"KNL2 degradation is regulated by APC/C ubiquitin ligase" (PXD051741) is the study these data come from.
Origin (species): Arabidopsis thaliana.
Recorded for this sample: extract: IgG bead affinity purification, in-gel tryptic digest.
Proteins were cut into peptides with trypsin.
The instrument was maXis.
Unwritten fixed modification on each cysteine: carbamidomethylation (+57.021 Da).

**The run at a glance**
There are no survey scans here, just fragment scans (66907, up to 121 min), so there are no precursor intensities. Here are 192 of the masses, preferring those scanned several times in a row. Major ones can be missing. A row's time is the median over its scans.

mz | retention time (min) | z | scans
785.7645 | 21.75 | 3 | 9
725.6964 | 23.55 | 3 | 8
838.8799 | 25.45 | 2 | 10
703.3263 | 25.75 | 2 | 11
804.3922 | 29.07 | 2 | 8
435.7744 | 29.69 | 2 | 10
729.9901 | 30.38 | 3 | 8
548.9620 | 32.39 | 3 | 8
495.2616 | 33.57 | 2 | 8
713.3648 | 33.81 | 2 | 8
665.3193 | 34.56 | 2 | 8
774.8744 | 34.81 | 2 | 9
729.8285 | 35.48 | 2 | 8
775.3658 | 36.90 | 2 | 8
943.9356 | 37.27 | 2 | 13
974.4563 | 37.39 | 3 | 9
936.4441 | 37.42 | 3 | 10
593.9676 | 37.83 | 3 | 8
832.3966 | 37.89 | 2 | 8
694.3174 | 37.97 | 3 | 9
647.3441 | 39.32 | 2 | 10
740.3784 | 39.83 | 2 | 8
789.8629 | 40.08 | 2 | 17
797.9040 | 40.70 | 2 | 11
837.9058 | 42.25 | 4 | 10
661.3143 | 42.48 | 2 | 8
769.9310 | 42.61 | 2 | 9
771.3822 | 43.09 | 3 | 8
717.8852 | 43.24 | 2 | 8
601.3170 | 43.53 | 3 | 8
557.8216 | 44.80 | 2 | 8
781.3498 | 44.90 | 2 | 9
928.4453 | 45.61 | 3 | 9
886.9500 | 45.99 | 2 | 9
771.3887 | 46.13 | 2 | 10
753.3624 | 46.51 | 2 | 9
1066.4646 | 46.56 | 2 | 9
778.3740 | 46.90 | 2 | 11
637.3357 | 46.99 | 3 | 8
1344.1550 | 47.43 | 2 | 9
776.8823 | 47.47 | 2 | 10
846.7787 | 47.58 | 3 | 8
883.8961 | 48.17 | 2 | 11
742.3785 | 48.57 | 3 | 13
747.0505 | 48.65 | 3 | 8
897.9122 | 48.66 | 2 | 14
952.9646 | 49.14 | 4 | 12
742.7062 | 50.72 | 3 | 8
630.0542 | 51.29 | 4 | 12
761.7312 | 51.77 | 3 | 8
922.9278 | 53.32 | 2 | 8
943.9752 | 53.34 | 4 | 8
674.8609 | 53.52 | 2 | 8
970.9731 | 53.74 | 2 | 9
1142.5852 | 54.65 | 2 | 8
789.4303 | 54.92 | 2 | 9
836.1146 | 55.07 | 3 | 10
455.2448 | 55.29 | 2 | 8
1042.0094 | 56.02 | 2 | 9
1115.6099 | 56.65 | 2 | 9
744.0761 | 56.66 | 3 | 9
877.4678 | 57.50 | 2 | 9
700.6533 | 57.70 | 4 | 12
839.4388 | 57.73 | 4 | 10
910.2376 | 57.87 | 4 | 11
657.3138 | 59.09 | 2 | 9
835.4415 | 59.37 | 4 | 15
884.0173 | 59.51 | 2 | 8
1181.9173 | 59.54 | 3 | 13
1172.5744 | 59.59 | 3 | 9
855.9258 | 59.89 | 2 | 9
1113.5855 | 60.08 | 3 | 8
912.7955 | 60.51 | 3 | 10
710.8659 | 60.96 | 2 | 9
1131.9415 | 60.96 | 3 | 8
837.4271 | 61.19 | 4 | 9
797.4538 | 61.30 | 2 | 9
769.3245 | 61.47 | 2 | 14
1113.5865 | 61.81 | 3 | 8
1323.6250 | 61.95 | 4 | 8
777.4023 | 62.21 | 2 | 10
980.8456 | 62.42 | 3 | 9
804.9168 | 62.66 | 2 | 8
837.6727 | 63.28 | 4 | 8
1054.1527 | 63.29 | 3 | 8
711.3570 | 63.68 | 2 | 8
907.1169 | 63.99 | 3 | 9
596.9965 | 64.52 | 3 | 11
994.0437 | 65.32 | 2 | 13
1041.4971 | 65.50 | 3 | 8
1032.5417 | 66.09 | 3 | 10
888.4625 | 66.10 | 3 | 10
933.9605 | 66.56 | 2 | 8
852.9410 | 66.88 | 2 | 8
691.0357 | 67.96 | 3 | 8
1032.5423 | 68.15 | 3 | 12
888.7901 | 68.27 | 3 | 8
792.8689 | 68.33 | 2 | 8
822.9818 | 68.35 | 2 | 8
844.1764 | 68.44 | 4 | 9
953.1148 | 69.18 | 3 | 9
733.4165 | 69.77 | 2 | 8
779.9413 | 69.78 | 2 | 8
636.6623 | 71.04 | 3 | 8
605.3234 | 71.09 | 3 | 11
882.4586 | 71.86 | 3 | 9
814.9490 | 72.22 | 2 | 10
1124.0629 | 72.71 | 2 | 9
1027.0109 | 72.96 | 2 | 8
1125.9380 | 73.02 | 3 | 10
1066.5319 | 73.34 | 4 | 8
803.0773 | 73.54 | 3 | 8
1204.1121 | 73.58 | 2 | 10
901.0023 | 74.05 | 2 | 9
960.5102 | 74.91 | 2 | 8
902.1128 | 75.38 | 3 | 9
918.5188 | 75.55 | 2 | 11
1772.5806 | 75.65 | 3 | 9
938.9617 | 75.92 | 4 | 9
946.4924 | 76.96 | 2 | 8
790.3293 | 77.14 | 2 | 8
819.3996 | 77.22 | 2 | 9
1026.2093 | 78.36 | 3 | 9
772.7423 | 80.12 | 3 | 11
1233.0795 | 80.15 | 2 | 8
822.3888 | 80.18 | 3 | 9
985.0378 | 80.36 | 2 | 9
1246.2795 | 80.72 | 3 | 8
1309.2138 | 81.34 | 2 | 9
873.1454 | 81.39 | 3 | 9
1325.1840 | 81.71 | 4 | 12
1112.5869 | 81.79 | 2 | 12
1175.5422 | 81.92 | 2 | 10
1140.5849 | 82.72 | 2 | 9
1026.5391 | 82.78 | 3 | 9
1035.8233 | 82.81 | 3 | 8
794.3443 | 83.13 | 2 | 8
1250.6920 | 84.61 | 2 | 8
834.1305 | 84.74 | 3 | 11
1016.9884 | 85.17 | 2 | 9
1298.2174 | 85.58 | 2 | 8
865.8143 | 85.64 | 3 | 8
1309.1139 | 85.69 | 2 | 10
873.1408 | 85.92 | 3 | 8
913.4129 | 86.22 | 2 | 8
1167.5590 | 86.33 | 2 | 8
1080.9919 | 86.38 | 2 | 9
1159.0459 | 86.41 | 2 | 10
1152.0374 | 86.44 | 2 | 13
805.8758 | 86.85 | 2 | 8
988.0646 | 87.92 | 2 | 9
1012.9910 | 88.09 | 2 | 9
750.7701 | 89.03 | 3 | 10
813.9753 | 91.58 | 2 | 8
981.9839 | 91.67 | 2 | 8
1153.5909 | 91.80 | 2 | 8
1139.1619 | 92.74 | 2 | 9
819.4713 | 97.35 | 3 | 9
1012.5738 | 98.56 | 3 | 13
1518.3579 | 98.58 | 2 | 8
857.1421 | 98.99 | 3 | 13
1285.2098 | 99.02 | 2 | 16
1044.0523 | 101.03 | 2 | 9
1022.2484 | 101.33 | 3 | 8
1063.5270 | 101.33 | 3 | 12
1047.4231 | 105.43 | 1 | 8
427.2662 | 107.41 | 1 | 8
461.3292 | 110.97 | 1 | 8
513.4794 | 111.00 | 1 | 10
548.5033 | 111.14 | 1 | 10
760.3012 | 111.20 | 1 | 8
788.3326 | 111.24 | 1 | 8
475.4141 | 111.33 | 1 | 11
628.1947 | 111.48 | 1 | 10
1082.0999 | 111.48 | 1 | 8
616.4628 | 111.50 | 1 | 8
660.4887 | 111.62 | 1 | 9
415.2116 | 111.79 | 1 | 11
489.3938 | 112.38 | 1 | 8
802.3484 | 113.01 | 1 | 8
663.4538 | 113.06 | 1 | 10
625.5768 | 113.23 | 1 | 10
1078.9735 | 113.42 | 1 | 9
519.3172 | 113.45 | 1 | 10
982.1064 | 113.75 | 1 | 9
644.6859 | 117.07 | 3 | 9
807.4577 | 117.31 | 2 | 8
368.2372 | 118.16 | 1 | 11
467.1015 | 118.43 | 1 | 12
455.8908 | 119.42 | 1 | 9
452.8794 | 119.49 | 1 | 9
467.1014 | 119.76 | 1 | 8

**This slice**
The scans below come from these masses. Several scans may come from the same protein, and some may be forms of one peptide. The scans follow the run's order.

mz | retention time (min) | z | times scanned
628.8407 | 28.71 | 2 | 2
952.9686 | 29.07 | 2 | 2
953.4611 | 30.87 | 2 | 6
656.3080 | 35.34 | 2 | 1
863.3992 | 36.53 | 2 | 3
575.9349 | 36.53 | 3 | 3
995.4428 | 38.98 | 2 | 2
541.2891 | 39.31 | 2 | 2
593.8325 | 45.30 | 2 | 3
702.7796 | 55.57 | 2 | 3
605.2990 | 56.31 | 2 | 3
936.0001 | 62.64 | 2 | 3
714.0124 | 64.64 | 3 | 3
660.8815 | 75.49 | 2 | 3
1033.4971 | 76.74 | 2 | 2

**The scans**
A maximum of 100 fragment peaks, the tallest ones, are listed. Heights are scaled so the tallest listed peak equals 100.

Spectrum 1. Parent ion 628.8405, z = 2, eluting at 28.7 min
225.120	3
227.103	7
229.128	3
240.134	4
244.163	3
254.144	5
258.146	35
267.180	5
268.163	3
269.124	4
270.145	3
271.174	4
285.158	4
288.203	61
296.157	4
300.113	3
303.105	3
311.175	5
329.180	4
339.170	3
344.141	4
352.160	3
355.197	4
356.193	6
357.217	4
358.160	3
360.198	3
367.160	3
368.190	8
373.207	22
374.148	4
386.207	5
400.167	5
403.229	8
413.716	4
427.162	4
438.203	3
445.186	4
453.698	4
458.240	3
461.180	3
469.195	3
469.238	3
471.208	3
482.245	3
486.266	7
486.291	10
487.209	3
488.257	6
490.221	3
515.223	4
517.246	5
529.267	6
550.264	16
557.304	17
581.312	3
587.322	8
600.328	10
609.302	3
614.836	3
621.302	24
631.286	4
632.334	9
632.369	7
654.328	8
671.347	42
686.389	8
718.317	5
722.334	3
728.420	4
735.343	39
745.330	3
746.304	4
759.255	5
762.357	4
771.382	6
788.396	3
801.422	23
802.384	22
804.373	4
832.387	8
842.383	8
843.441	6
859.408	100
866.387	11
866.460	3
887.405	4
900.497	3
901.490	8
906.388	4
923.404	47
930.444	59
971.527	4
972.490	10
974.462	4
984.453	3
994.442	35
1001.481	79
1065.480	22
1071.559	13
What each peak is:
373.207: y3 +PEK
486.291: y4 +L
728.420: y6 +IE
843.441: y7 +D
972.490: y8 +E
1071.559: y9 +V
600.328: y10^2 +K
529.267: b5
771.382: b7 +IE
258.146: y2-H2O
355.197: y3-H2O
356.193: y6-NH3^2
413.716: y7-NH3^2
267.180: b3-H2O
268.163: b3-NH3
866.460: b8-H2O
Hits:
1. GKVEDIELPEK [fairly high]

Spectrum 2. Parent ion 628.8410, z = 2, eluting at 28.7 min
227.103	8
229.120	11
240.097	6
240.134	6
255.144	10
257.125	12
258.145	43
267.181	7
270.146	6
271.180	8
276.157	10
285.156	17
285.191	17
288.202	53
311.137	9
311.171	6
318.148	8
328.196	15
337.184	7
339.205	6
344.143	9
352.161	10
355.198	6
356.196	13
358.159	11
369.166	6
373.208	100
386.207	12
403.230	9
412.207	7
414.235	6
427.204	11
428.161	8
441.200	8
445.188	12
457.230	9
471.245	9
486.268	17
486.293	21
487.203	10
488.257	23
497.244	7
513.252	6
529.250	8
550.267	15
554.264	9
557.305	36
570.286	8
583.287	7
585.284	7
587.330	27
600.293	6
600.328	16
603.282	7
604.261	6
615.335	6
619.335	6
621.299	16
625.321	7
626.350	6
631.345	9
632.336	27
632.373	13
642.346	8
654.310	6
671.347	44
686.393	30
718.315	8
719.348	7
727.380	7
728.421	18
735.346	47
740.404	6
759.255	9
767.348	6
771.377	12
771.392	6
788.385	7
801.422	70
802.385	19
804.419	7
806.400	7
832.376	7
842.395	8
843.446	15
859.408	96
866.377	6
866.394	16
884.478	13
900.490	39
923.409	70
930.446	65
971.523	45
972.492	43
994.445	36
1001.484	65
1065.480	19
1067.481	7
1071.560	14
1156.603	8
Same precursor as scan 1 and at about the same time. Shared peaks include scan 1's b7, y3, y4, y6, y7, y8, y9 and y10^2.
What each peak is:
276.157: y2 +EK
373.208: y3 +P
486.293: y4 +L
615.335: y5 +E
728.421: y6 +I
843.446: y7 +D
972.492: y8 +E
1071.560: y9 +V
600.328: y10^2 +K
285.191: b3 +GKV
414.235: b4 +E
642.346: b6 +DI
771.392: b7 +E
884.478: b8 +L
258.145: y2-H2O
355.198: y3-H2O
356.196: y6-NH3^2
267.181: b3-H2O
625.321: b6-NH3
344.143: internal VED
358.159: internal EDI
457.230: internal VEDI
471.245: internal DIEL
487.203: internal EDIE
Hits:
1. GKVEDIELPEK [high]

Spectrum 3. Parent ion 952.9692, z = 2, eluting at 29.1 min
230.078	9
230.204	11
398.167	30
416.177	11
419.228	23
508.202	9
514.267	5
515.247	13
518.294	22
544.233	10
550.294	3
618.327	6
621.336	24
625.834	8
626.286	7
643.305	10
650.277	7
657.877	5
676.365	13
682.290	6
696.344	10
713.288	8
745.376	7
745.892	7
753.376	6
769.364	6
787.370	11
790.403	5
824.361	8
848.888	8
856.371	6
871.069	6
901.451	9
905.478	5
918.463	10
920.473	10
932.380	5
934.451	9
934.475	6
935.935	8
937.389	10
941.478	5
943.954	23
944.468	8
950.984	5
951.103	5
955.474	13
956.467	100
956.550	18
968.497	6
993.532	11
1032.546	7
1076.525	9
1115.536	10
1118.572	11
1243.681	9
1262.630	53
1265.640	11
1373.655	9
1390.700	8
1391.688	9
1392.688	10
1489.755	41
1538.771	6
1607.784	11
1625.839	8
What each peak is:
419.228: y4
518.294: y5 +V
676.365: y7 +GT
790.403: y8 +N
918.463: y9 +Q
1118.572: y11 +SL
1262.630: y13 +GS
1390.700: y14 +Q
1489.755: y15 +V
745.376: y15^2
230.078: b2 +ND
416.177: b4 +SV
515.247: b5 +V
643.305: b6 +Q
787.370: b8 +GS
1115.536: b11 +SLQ
901.451: y9-NH3
1373.655: y14-NH3
398.167: b4-H2O
626.286: b6-NH3
856.371: b9-H2O
943.954: prec-H2O^2
944.468: prec-NH3^2
Hits:
1. NDSVVQGSSLQNGTVSANK [high]

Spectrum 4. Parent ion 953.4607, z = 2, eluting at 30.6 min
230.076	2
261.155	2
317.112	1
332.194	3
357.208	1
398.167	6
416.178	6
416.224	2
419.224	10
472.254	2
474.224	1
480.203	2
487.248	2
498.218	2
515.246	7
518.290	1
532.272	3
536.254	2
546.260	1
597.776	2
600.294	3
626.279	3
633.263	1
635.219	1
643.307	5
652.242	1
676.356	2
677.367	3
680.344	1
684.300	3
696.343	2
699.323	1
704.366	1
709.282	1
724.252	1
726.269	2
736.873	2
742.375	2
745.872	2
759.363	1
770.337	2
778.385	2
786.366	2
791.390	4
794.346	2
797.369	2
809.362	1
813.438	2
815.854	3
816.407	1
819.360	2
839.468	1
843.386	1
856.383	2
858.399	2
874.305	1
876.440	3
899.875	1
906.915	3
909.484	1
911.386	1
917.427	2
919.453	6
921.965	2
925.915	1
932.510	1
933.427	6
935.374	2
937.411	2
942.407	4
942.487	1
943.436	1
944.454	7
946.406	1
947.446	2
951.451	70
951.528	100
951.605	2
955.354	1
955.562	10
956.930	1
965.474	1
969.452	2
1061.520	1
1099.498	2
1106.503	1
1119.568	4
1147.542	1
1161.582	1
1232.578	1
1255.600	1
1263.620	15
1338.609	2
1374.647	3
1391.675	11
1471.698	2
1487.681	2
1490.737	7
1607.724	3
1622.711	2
Relative to scan 3, this peptide measures about 0.98 Da heavier. The peaks in common include scan 3's b2, b4, b5, b6, y4, y5 and y7. Moved by the same mass: scan 3's y8 to 791.390, y9 to 919.453, y11 to 1119.568, y13 to 1263.620, y14 to 1391.675.
What each peak is:
261.155: y2 +NK
332.194: y3 +A
419.224: y4 +S
518.290: y5 +V
676.356: y7 +GT
791.390: y8 +N[Deamidated]
919.453: y9 +Q
1119.568: y11 +SL
1263.620: y13 +GS
1391.675: y14 +Q
696.343: y14^2
1490.737: y15 +V
745.872: y15^2
230.076: b2 +ND
317.112: b3 +S
416.178: b4 +V
515.246: b5 +V
643.307: b6 +Q
1487.681: b15
1374.647: y14-NH3
736.873: y15-H2O^2
398.167: b4-H2O
498.218: b5-NH3
626.279: b6-NH3
770.337: b8-NH3
856.383: b9-H2O
969.452: b10-H2O
487.248: a5
944.454: prec-H2O^2
Hits:
1. NDSVVQGSSLQN[Deamidated]GTVSANK [high]

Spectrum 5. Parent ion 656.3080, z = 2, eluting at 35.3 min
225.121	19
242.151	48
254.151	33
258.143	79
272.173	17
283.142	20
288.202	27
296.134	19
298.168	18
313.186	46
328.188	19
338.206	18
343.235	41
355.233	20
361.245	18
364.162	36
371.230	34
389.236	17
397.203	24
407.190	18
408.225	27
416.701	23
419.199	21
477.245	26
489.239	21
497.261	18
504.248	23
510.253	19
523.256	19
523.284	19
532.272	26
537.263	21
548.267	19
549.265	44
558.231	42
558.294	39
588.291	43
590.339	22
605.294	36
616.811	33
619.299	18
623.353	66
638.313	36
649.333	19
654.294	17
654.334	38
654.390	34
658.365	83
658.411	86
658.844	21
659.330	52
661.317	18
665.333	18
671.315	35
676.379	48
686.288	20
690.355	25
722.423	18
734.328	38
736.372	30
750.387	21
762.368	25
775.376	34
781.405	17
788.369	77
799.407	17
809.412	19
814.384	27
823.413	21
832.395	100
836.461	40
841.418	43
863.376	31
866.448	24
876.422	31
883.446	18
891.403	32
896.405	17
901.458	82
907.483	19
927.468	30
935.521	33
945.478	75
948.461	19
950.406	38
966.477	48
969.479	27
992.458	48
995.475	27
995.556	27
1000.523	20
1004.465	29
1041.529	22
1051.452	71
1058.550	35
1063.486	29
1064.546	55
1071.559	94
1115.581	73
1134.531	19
What each peak is:
288.202: y2 +LR
605.294: y5 +DSD
734.328: y6 +E
863.376: y7 +E
950.406: y8 +S
1051.452: y9 +T
Hits:
1. FLTSEEDSDLR [fairly high]
Likely interfering peptide: IQAVIEAGVCPR (2+, m/z 656.86): b2 242.151, y2 272.173, b3 313.186, y5 588.291, y6 659.330, y7 788.369, y8 901.458, y9 1000.523, y10 1071.559

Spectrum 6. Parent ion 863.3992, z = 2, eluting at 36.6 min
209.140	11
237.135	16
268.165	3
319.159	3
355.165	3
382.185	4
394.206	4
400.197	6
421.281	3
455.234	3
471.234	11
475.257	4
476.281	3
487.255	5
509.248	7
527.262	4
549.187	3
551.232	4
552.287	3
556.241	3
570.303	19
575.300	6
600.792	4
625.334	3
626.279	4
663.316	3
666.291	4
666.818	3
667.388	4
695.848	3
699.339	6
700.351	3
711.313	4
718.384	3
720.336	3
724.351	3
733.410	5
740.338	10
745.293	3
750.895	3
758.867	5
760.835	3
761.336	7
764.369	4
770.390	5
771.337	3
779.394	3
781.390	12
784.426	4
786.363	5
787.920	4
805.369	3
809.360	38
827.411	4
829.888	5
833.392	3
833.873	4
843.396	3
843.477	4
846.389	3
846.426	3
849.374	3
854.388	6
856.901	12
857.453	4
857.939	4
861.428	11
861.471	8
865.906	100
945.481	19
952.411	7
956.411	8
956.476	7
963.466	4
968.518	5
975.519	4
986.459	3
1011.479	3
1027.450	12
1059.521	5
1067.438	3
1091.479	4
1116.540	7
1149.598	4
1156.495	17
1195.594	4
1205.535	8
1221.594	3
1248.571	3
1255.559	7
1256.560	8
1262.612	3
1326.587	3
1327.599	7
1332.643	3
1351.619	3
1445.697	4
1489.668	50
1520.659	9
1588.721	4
What each peak is:
740.338: y6
956.411: y8 +SE
1027.450: y9 +A
1156.495: y10 +E
1255.559: y11 +V
1326.587: y12 +A
1489.668: y13 +Y
1588.721: y14 +V
237.135: b2 +HV
400.197: b3 +Y
471.234: b4 +A
570.303: b5 +V
699.339: b6 +E
770.390: b7 +A
986.459: b9 +SE
786.363: y14-NH3^2
382.185: b3-H2O
552.287: b5-H2O
209.140: a2
854.388: prec-H2O^2
1256.560: y11+i
Hits:
1. HVYAVEASEMAEYAR [high]

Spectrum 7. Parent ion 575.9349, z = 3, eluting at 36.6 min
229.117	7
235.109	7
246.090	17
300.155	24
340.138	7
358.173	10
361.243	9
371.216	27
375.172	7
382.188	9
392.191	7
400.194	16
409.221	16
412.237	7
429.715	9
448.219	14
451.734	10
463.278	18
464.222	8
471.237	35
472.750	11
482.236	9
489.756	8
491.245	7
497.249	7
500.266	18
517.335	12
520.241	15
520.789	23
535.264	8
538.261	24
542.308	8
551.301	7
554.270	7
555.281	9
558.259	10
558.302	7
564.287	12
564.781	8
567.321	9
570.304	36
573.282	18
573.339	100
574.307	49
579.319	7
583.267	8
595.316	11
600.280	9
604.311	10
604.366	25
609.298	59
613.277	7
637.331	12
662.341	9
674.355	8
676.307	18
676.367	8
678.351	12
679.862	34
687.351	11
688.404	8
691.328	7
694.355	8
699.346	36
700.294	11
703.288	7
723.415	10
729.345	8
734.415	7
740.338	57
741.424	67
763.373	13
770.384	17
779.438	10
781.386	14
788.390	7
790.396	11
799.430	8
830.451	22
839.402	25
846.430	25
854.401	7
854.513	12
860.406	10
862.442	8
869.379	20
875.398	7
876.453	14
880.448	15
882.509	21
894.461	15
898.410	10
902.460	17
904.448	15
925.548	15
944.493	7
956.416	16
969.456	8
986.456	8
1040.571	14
The same neutral mass as scan 6, at another charge and at about the same time. The peaks in common include scan 6's b3, b4, b5, b6, b7, b9, y6 and y8.
What each peak is:
409.221: y3 +YAR
538.261: y4 +E
609.298: y5 +A
740.338: y6 +M
869.379: y7 +E
956.416: y8 +S
400.194: b3 +HVY
471.237: b4 +A
570.304: b5 +V
699.346: b6 +E
770.384: b7 +A
986.456: b9 +SE
392.191: y3-NH3
382.188: b3-H2O
839.402: b8-H2O
542.308: a5
300.155: internal AVE
Hits:
1. HVYAVEASEMAEYAR [high]

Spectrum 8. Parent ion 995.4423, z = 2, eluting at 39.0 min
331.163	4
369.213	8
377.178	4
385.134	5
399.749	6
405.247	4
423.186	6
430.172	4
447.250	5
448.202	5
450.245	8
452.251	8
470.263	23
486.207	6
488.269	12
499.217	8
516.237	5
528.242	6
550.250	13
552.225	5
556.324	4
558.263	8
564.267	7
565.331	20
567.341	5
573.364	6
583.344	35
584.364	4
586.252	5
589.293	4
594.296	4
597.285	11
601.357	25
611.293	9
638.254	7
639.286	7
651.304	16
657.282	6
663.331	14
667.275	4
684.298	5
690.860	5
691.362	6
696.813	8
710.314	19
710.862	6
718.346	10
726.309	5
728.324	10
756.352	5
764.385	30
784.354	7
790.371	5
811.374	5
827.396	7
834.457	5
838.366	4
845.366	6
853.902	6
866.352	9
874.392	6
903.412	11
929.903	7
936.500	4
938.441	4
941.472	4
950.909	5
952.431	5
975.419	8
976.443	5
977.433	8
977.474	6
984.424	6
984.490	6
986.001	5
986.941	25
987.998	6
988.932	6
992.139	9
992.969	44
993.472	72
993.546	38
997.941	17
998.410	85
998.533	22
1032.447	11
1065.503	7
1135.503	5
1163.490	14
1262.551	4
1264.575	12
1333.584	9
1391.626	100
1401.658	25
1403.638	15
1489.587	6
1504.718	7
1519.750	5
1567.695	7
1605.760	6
What each peak is:
450.245: y4
903.412: y8
1032.447: y9 +E
1163.490: y10 +M
1262.551: y11 +V
1333.584: y12 +A
1567.695: y14 +YA
784.354: y14^2
423.186: b4
586.252: b5 +Y
657.282: b6 +A
728.324: b7 +A
827.396: b8 +V
639.286: b6-H2O
710.314: b7-H2O
986.941: prec-NH3^2
Hits:
1. TGTYYAAVMENHSDFAGR [fairly high]

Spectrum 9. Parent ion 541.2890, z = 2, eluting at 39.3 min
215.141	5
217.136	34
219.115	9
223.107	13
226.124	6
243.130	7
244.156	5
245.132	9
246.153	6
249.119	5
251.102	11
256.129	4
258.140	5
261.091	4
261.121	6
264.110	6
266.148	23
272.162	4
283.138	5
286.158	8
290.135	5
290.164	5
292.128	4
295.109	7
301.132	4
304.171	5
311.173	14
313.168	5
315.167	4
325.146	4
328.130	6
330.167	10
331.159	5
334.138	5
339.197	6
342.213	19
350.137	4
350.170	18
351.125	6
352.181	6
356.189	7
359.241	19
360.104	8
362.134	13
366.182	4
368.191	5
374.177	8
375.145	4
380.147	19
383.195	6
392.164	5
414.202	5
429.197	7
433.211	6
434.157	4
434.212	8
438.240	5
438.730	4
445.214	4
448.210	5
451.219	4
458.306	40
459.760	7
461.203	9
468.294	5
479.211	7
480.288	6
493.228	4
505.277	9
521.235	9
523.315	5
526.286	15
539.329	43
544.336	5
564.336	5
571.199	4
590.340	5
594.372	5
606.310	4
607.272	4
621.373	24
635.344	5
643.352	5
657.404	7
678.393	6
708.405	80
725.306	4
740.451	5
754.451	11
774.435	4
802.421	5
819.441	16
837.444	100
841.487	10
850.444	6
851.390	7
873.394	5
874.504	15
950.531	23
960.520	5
What each peak is:
246.153: y2 +AR
359.241: y3 +I
458.306: y4 +V
621.373: y5 +Y
708.405: y6 +S
837.444: y7 +E
950.531: y8 +L
245.132: b2 +ML
374.177: b3 +E
461.203: b4 +S
342.213: y3-NH3
819.441: y7-H2O
217.136: a2
433.211: a4
330.167: internal LES
350.170: internal SYV
362.134: internal ESY-H2O
380.147: internal ESY
479.211: internal ESYV
493.228: internal LESY
Hits:
1. MLESYVIAR [high]

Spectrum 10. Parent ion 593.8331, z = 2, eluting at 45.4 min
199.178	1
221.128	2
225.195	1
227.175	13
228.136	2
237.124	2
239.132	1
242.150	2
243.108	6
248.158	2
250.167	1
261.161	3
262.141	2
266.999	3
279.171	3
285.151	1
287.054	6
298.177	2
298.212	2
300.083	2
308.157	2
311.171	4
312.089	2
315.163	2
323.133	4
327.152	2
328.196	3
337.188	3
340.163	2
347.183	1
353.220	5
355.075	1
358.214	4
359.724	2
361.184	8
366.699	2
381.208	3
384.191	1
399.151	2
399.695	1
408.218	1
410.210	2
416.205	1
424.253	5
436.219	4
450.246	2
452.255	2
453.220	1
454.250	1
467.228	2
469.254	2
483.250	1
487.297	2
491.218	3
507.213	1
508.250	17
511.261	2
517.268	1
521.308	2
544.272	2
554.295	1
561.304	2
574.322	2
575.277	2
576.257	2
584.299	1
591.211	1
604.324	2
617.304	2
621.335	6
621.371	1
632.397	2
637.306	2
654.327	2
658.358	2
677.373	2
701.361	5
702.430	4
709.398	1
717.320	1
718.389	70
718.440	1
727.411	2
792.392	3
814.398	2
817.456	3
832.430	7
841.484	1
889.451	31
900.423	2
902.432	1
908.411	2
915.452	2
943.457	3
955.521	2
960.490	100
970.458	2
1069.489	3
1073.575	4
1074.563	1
What each peak is:
361.184: y3 +ADR
508.250: y4 +F
621.335: y5 +L
311.171: y5^2
718.389: y6 +P
832.430: y7 +N
889.451: y8 +G
960.490: y9 +A
1073.575: y10 +I
227.175: b2 +LI
298.212: b3 +A
701.361: y6-NH3
436.219: y8-H2O^2
943.457: y9-NH3
452.255: b5-NH3
199.178: a2
242.150: internal IAG
243.108: internal AGN
261.161: internal LF
340.163: internal AGNP
358.214: internal PLF
544.272: internal PLFAD
Hits:
1. LIAGNPLFADR [high]

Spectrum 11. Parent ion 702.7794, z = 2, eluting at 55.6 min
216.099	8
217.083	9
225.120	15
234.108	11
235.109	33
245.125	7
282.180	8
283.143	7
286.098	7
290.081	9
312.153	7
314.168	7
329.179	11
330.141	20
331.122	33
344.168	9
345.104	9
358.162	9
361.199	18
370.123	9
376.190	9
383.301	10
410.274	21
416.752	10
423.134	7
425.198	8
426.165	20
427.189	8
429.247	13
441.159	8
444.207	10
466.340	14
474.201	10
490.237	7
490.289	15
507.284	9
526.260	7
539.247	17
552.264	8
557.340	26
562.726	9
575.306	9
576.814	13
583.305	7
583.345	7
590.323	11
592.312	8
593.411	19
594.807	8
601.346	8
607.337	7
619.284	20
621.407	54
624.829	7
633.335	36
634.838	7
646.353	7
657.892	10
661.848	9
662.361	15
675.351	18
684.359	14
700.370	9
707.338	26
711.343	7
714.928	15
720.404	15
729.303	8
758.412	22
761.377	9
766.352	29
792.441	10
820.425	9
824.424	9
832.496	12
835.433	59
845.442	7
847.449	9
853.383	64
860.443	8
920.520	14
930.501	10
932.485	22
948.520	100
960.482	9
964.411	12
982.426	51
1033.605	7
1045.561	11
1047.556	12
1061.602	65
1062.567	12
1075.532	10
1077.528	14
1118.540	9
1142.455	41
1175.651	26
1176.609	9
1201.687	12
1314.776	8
What each peak is:
361.199: y2 +WR
490.237: y3 +E
619.284: y4 +E
766.352: y5 +F
853.383: y6 +S
982.426: y7 +E
1142.455: y8 +C
423.134: b3 +DFC
344.168: y2-NH3
964.411: y7-H2O
562.726: y8-H2O^2
235.109: a2
Hits:
1. DFCESFEEWR [high]

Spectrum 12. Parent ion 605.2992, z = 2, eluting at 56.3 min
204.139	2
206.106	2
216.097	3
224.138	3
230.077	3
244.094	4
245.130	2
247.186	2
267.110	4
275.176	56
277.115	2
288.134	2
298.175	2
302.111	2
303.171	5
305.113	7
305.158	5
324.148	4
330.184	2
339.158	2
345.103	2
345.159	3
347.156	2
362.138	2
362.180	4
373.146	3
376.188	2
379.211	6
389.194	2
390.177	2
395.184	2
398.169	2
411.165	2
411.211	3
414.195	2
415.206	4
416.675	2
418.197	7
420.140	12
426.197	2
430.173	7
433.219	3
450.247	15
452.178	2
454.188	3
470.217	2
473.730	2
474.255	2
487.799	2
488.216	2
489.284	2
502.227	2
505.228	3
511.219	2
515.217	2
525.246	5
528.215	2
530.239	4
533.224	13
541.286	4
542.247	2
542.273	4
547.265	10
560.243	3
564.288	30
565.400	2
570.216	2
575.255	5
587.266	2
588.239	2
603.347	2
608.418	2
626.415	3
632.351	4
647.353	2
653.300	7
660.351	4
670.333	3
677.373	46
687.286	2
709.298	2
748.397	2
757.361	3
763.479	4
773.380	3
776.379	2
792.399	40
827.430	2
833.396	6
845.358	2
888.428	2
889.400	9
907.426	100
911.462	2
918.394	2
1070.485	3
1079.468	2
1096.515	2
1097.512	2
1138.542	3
What each peak is: none
Hits: unassigned

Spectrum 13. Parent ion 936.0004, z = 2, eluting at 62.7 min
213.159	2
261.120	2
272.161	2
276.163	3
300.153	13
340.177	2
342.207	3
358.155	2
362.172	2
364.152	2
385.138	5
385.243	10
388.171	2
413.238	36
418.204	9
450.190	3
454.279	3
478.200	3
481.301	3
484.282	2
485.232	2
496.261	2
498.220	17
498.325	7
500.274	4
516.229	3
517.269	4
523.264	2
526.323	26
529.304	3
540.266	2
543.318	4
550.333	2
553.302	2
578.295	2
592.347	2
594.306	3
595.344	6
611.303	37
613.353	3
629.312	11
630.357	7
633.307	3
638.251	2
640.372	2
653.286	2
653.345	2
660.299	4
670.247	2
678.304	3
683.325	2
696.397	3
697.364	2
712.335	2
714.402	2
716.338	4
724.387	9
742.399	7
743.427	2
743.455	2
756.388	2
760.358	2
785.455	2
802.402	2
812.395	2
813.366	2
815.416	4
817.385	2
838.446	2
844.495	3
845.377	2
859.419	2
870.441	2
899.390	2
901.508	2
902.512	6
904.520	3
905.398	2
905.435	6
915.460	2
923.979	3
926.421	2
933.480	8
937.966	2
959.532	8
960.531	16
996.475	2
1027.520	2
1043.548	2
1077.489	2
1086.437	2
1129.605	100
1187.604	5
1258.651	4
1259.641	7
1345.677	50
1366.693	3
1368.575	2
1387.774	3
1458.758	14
What each peak is:
418.204: y3 +NER
517.269: y4 +V
630.357: y5 +L
844.495: y7 +TL
901.508: y8 +G
1129.605: y10 +PM
1258.651: y11 +E
1345.677: y12 +S
1458.758: y13 +I
300.153: b3 +ADI
413.238: b4 +L
526.323: b5 +I
613.353: b6 +S
742.399: b7 +E
1027.520: b10 +PMG
595.344: b6-H2O
724.387: b7-H2O
272.161: a3
385.243: a4
498.325: a5
714.402: a7
213.159: internal LV
Hits:
1. ADILISEPMGTLLVNER [high]

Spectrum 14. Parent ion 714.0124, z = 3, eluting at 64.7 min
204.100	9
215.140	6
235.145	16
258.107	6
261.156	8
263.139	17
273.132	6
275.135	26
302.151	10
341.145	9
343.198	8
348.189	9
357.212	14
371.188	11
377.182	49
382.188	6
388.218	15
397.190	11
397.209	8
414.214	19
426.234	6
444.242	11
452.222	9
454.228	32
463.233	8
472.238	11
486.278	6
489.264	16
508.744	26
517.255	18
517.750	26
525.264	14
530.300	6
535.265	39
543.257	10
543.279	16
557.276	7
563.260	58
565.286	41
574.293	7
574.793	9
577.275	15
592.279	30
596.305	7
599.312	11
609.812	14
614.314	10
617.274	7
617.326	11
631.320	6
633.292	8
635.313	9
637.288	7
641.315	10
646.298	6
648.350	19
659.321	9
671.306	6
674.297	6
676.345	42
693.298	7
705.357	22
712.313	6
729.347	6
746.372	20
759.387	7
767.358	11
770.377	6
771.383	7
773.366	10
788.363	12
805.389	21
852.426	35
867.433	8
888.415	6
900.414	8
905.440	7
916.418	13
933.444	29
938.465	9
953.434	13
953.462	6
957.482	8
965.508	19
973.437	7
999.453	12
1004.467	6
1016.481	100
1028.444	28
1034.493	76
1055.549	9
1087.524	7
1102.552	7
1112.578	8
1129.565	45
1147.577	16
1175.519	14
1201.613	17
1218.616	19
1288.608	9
What each peak is:
261.156: y2 +NK
463.233: y4 +MA
592.279: y5 +E
705.357: y6 +I
852.426: y7 +F
965.508: y8 +L
1112.578: y9 +F
382.188: b3 +IHM
1028.444: b9
1175.519: b10 +F
1288.608: b11 +L
Hits:
1. IHMAPFSDEFLFIEMANK [fairly high]

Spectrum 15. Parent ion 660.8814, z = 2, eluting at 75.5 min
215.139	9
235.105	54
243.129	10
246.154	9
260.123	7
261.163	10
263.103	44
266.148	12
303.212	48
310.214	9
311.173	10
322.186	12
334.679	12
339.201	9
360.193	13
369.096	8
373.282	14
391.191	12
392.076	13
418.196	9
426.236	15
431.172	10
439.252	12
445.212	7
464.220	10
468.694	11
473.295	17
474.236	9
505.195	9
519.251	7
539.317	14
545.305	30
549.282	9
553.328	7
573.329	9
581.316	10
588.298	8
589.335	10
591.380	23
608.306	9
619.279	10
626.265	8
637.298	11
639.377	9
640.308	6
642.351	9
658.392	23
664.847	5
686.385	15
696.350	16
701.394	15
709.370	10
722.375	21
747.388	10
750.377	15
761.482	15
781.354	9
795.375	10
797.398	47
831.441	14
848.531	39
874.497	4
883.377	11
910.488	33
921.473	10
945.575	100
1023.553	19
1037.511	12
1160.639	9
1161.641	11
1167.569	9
What each peak is:
373.282: y3 +LLK
591.380: y5 +AF
761.482: y7 +GI
848.531: y8 +S
945.575: y9 +P
473.295: y9^2
263.103: b2 +DF
235.105: a2
426.236: internal PSGIA
Hits:
1. DFIPSGIAFLLK [high]

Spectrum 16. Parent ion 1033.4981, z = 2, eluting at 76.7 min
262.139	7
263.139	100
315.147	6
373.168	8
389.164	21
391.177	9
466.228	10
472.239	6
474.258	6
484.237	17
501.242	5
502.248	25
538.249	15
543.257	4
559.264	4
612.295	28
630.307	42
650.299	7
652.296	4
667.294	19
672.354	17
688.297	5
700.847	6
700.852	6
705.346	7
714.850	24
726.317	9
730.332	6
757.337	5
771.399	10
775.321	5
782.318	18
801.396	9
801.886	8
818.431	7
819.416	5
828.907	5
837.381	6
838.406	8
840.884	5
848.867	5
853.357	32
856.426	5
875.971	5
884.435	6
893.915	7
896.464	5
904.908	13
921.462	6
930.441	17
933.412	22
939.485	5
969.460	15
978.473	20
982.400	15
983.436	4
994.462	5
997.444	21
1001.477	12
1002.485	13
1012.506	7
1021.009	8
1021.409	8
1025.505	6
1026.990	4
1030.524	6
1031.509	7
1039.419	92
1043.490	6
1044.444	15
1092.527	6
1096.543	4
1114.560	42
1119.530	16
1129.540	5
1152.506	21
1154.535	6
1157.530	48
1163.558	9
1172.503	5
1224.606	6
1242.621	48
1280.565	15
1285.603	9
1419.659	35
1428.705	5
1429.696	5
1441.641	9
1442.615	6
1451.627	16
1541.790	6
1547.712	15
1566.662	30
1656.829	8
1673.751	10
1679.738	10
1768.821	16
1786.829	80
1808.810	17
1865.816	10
What each peak is: none
Hits: not identified

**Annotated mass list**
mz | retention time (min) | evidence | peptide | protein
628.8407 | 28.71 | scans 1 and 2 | GKVEDIELPEK | PRMT13
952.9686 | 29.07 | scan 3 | NDSVVQGSSLQNGTVSANK | PRMT13
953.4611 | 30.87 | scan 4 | NDSVVQGSSLQN[Deamidated]GTVSANK | PRMT13
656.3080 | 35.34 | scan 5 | FLTSEEDSDLR | INVE
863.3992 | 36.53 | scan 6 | HVYAVEASEMAEYAR | PRMT13 (or a close relative)
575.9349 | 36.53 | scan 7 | HVYAVEASEMAEYAR | PRMT13 (or a close relative)
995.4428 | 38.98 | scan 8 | TGTYYAAVMENHSDFAGR | PRMT13
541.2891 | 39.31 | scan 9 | MLESYVIAR | PRMT13
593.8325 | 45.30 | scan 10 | LIAGNPLFADR | PRMT13
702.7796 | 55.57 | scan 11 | DFCESFEEWR | PRMT13
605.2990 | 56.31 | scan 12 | unlabelled | -
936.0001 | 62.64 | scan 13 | ADILISEPMGTLLVNER | PRMT13
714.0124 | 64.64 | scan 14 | IHMAPFSDEFLFIEMANK | PRMT13
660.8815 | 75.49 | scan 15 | DFIPSGIAFLLK | INVE
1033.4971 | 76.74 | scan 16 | unlabelled | -

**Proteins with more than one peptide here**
- Scans 1, 2, 3, 4, 6, 7, 8, 9, 10, 11, 13 and 14: 9 peptides of Probable histone-arginine methyltransferase 1.3 (PRMT13, Q84W92). These scans cover residues 105-133, 168-185, 208-222, 224-234, 240-276 and 293-310 of its 535 residues. 1 of the peptides could also come from a close relative.
- Scans 5 and 15: 2 peptides of Alkaline/neutral invertase E, chloroplastic (INVE, Q9FK88). These scans cover residues 174-185 and 581-591 of its 617 residues.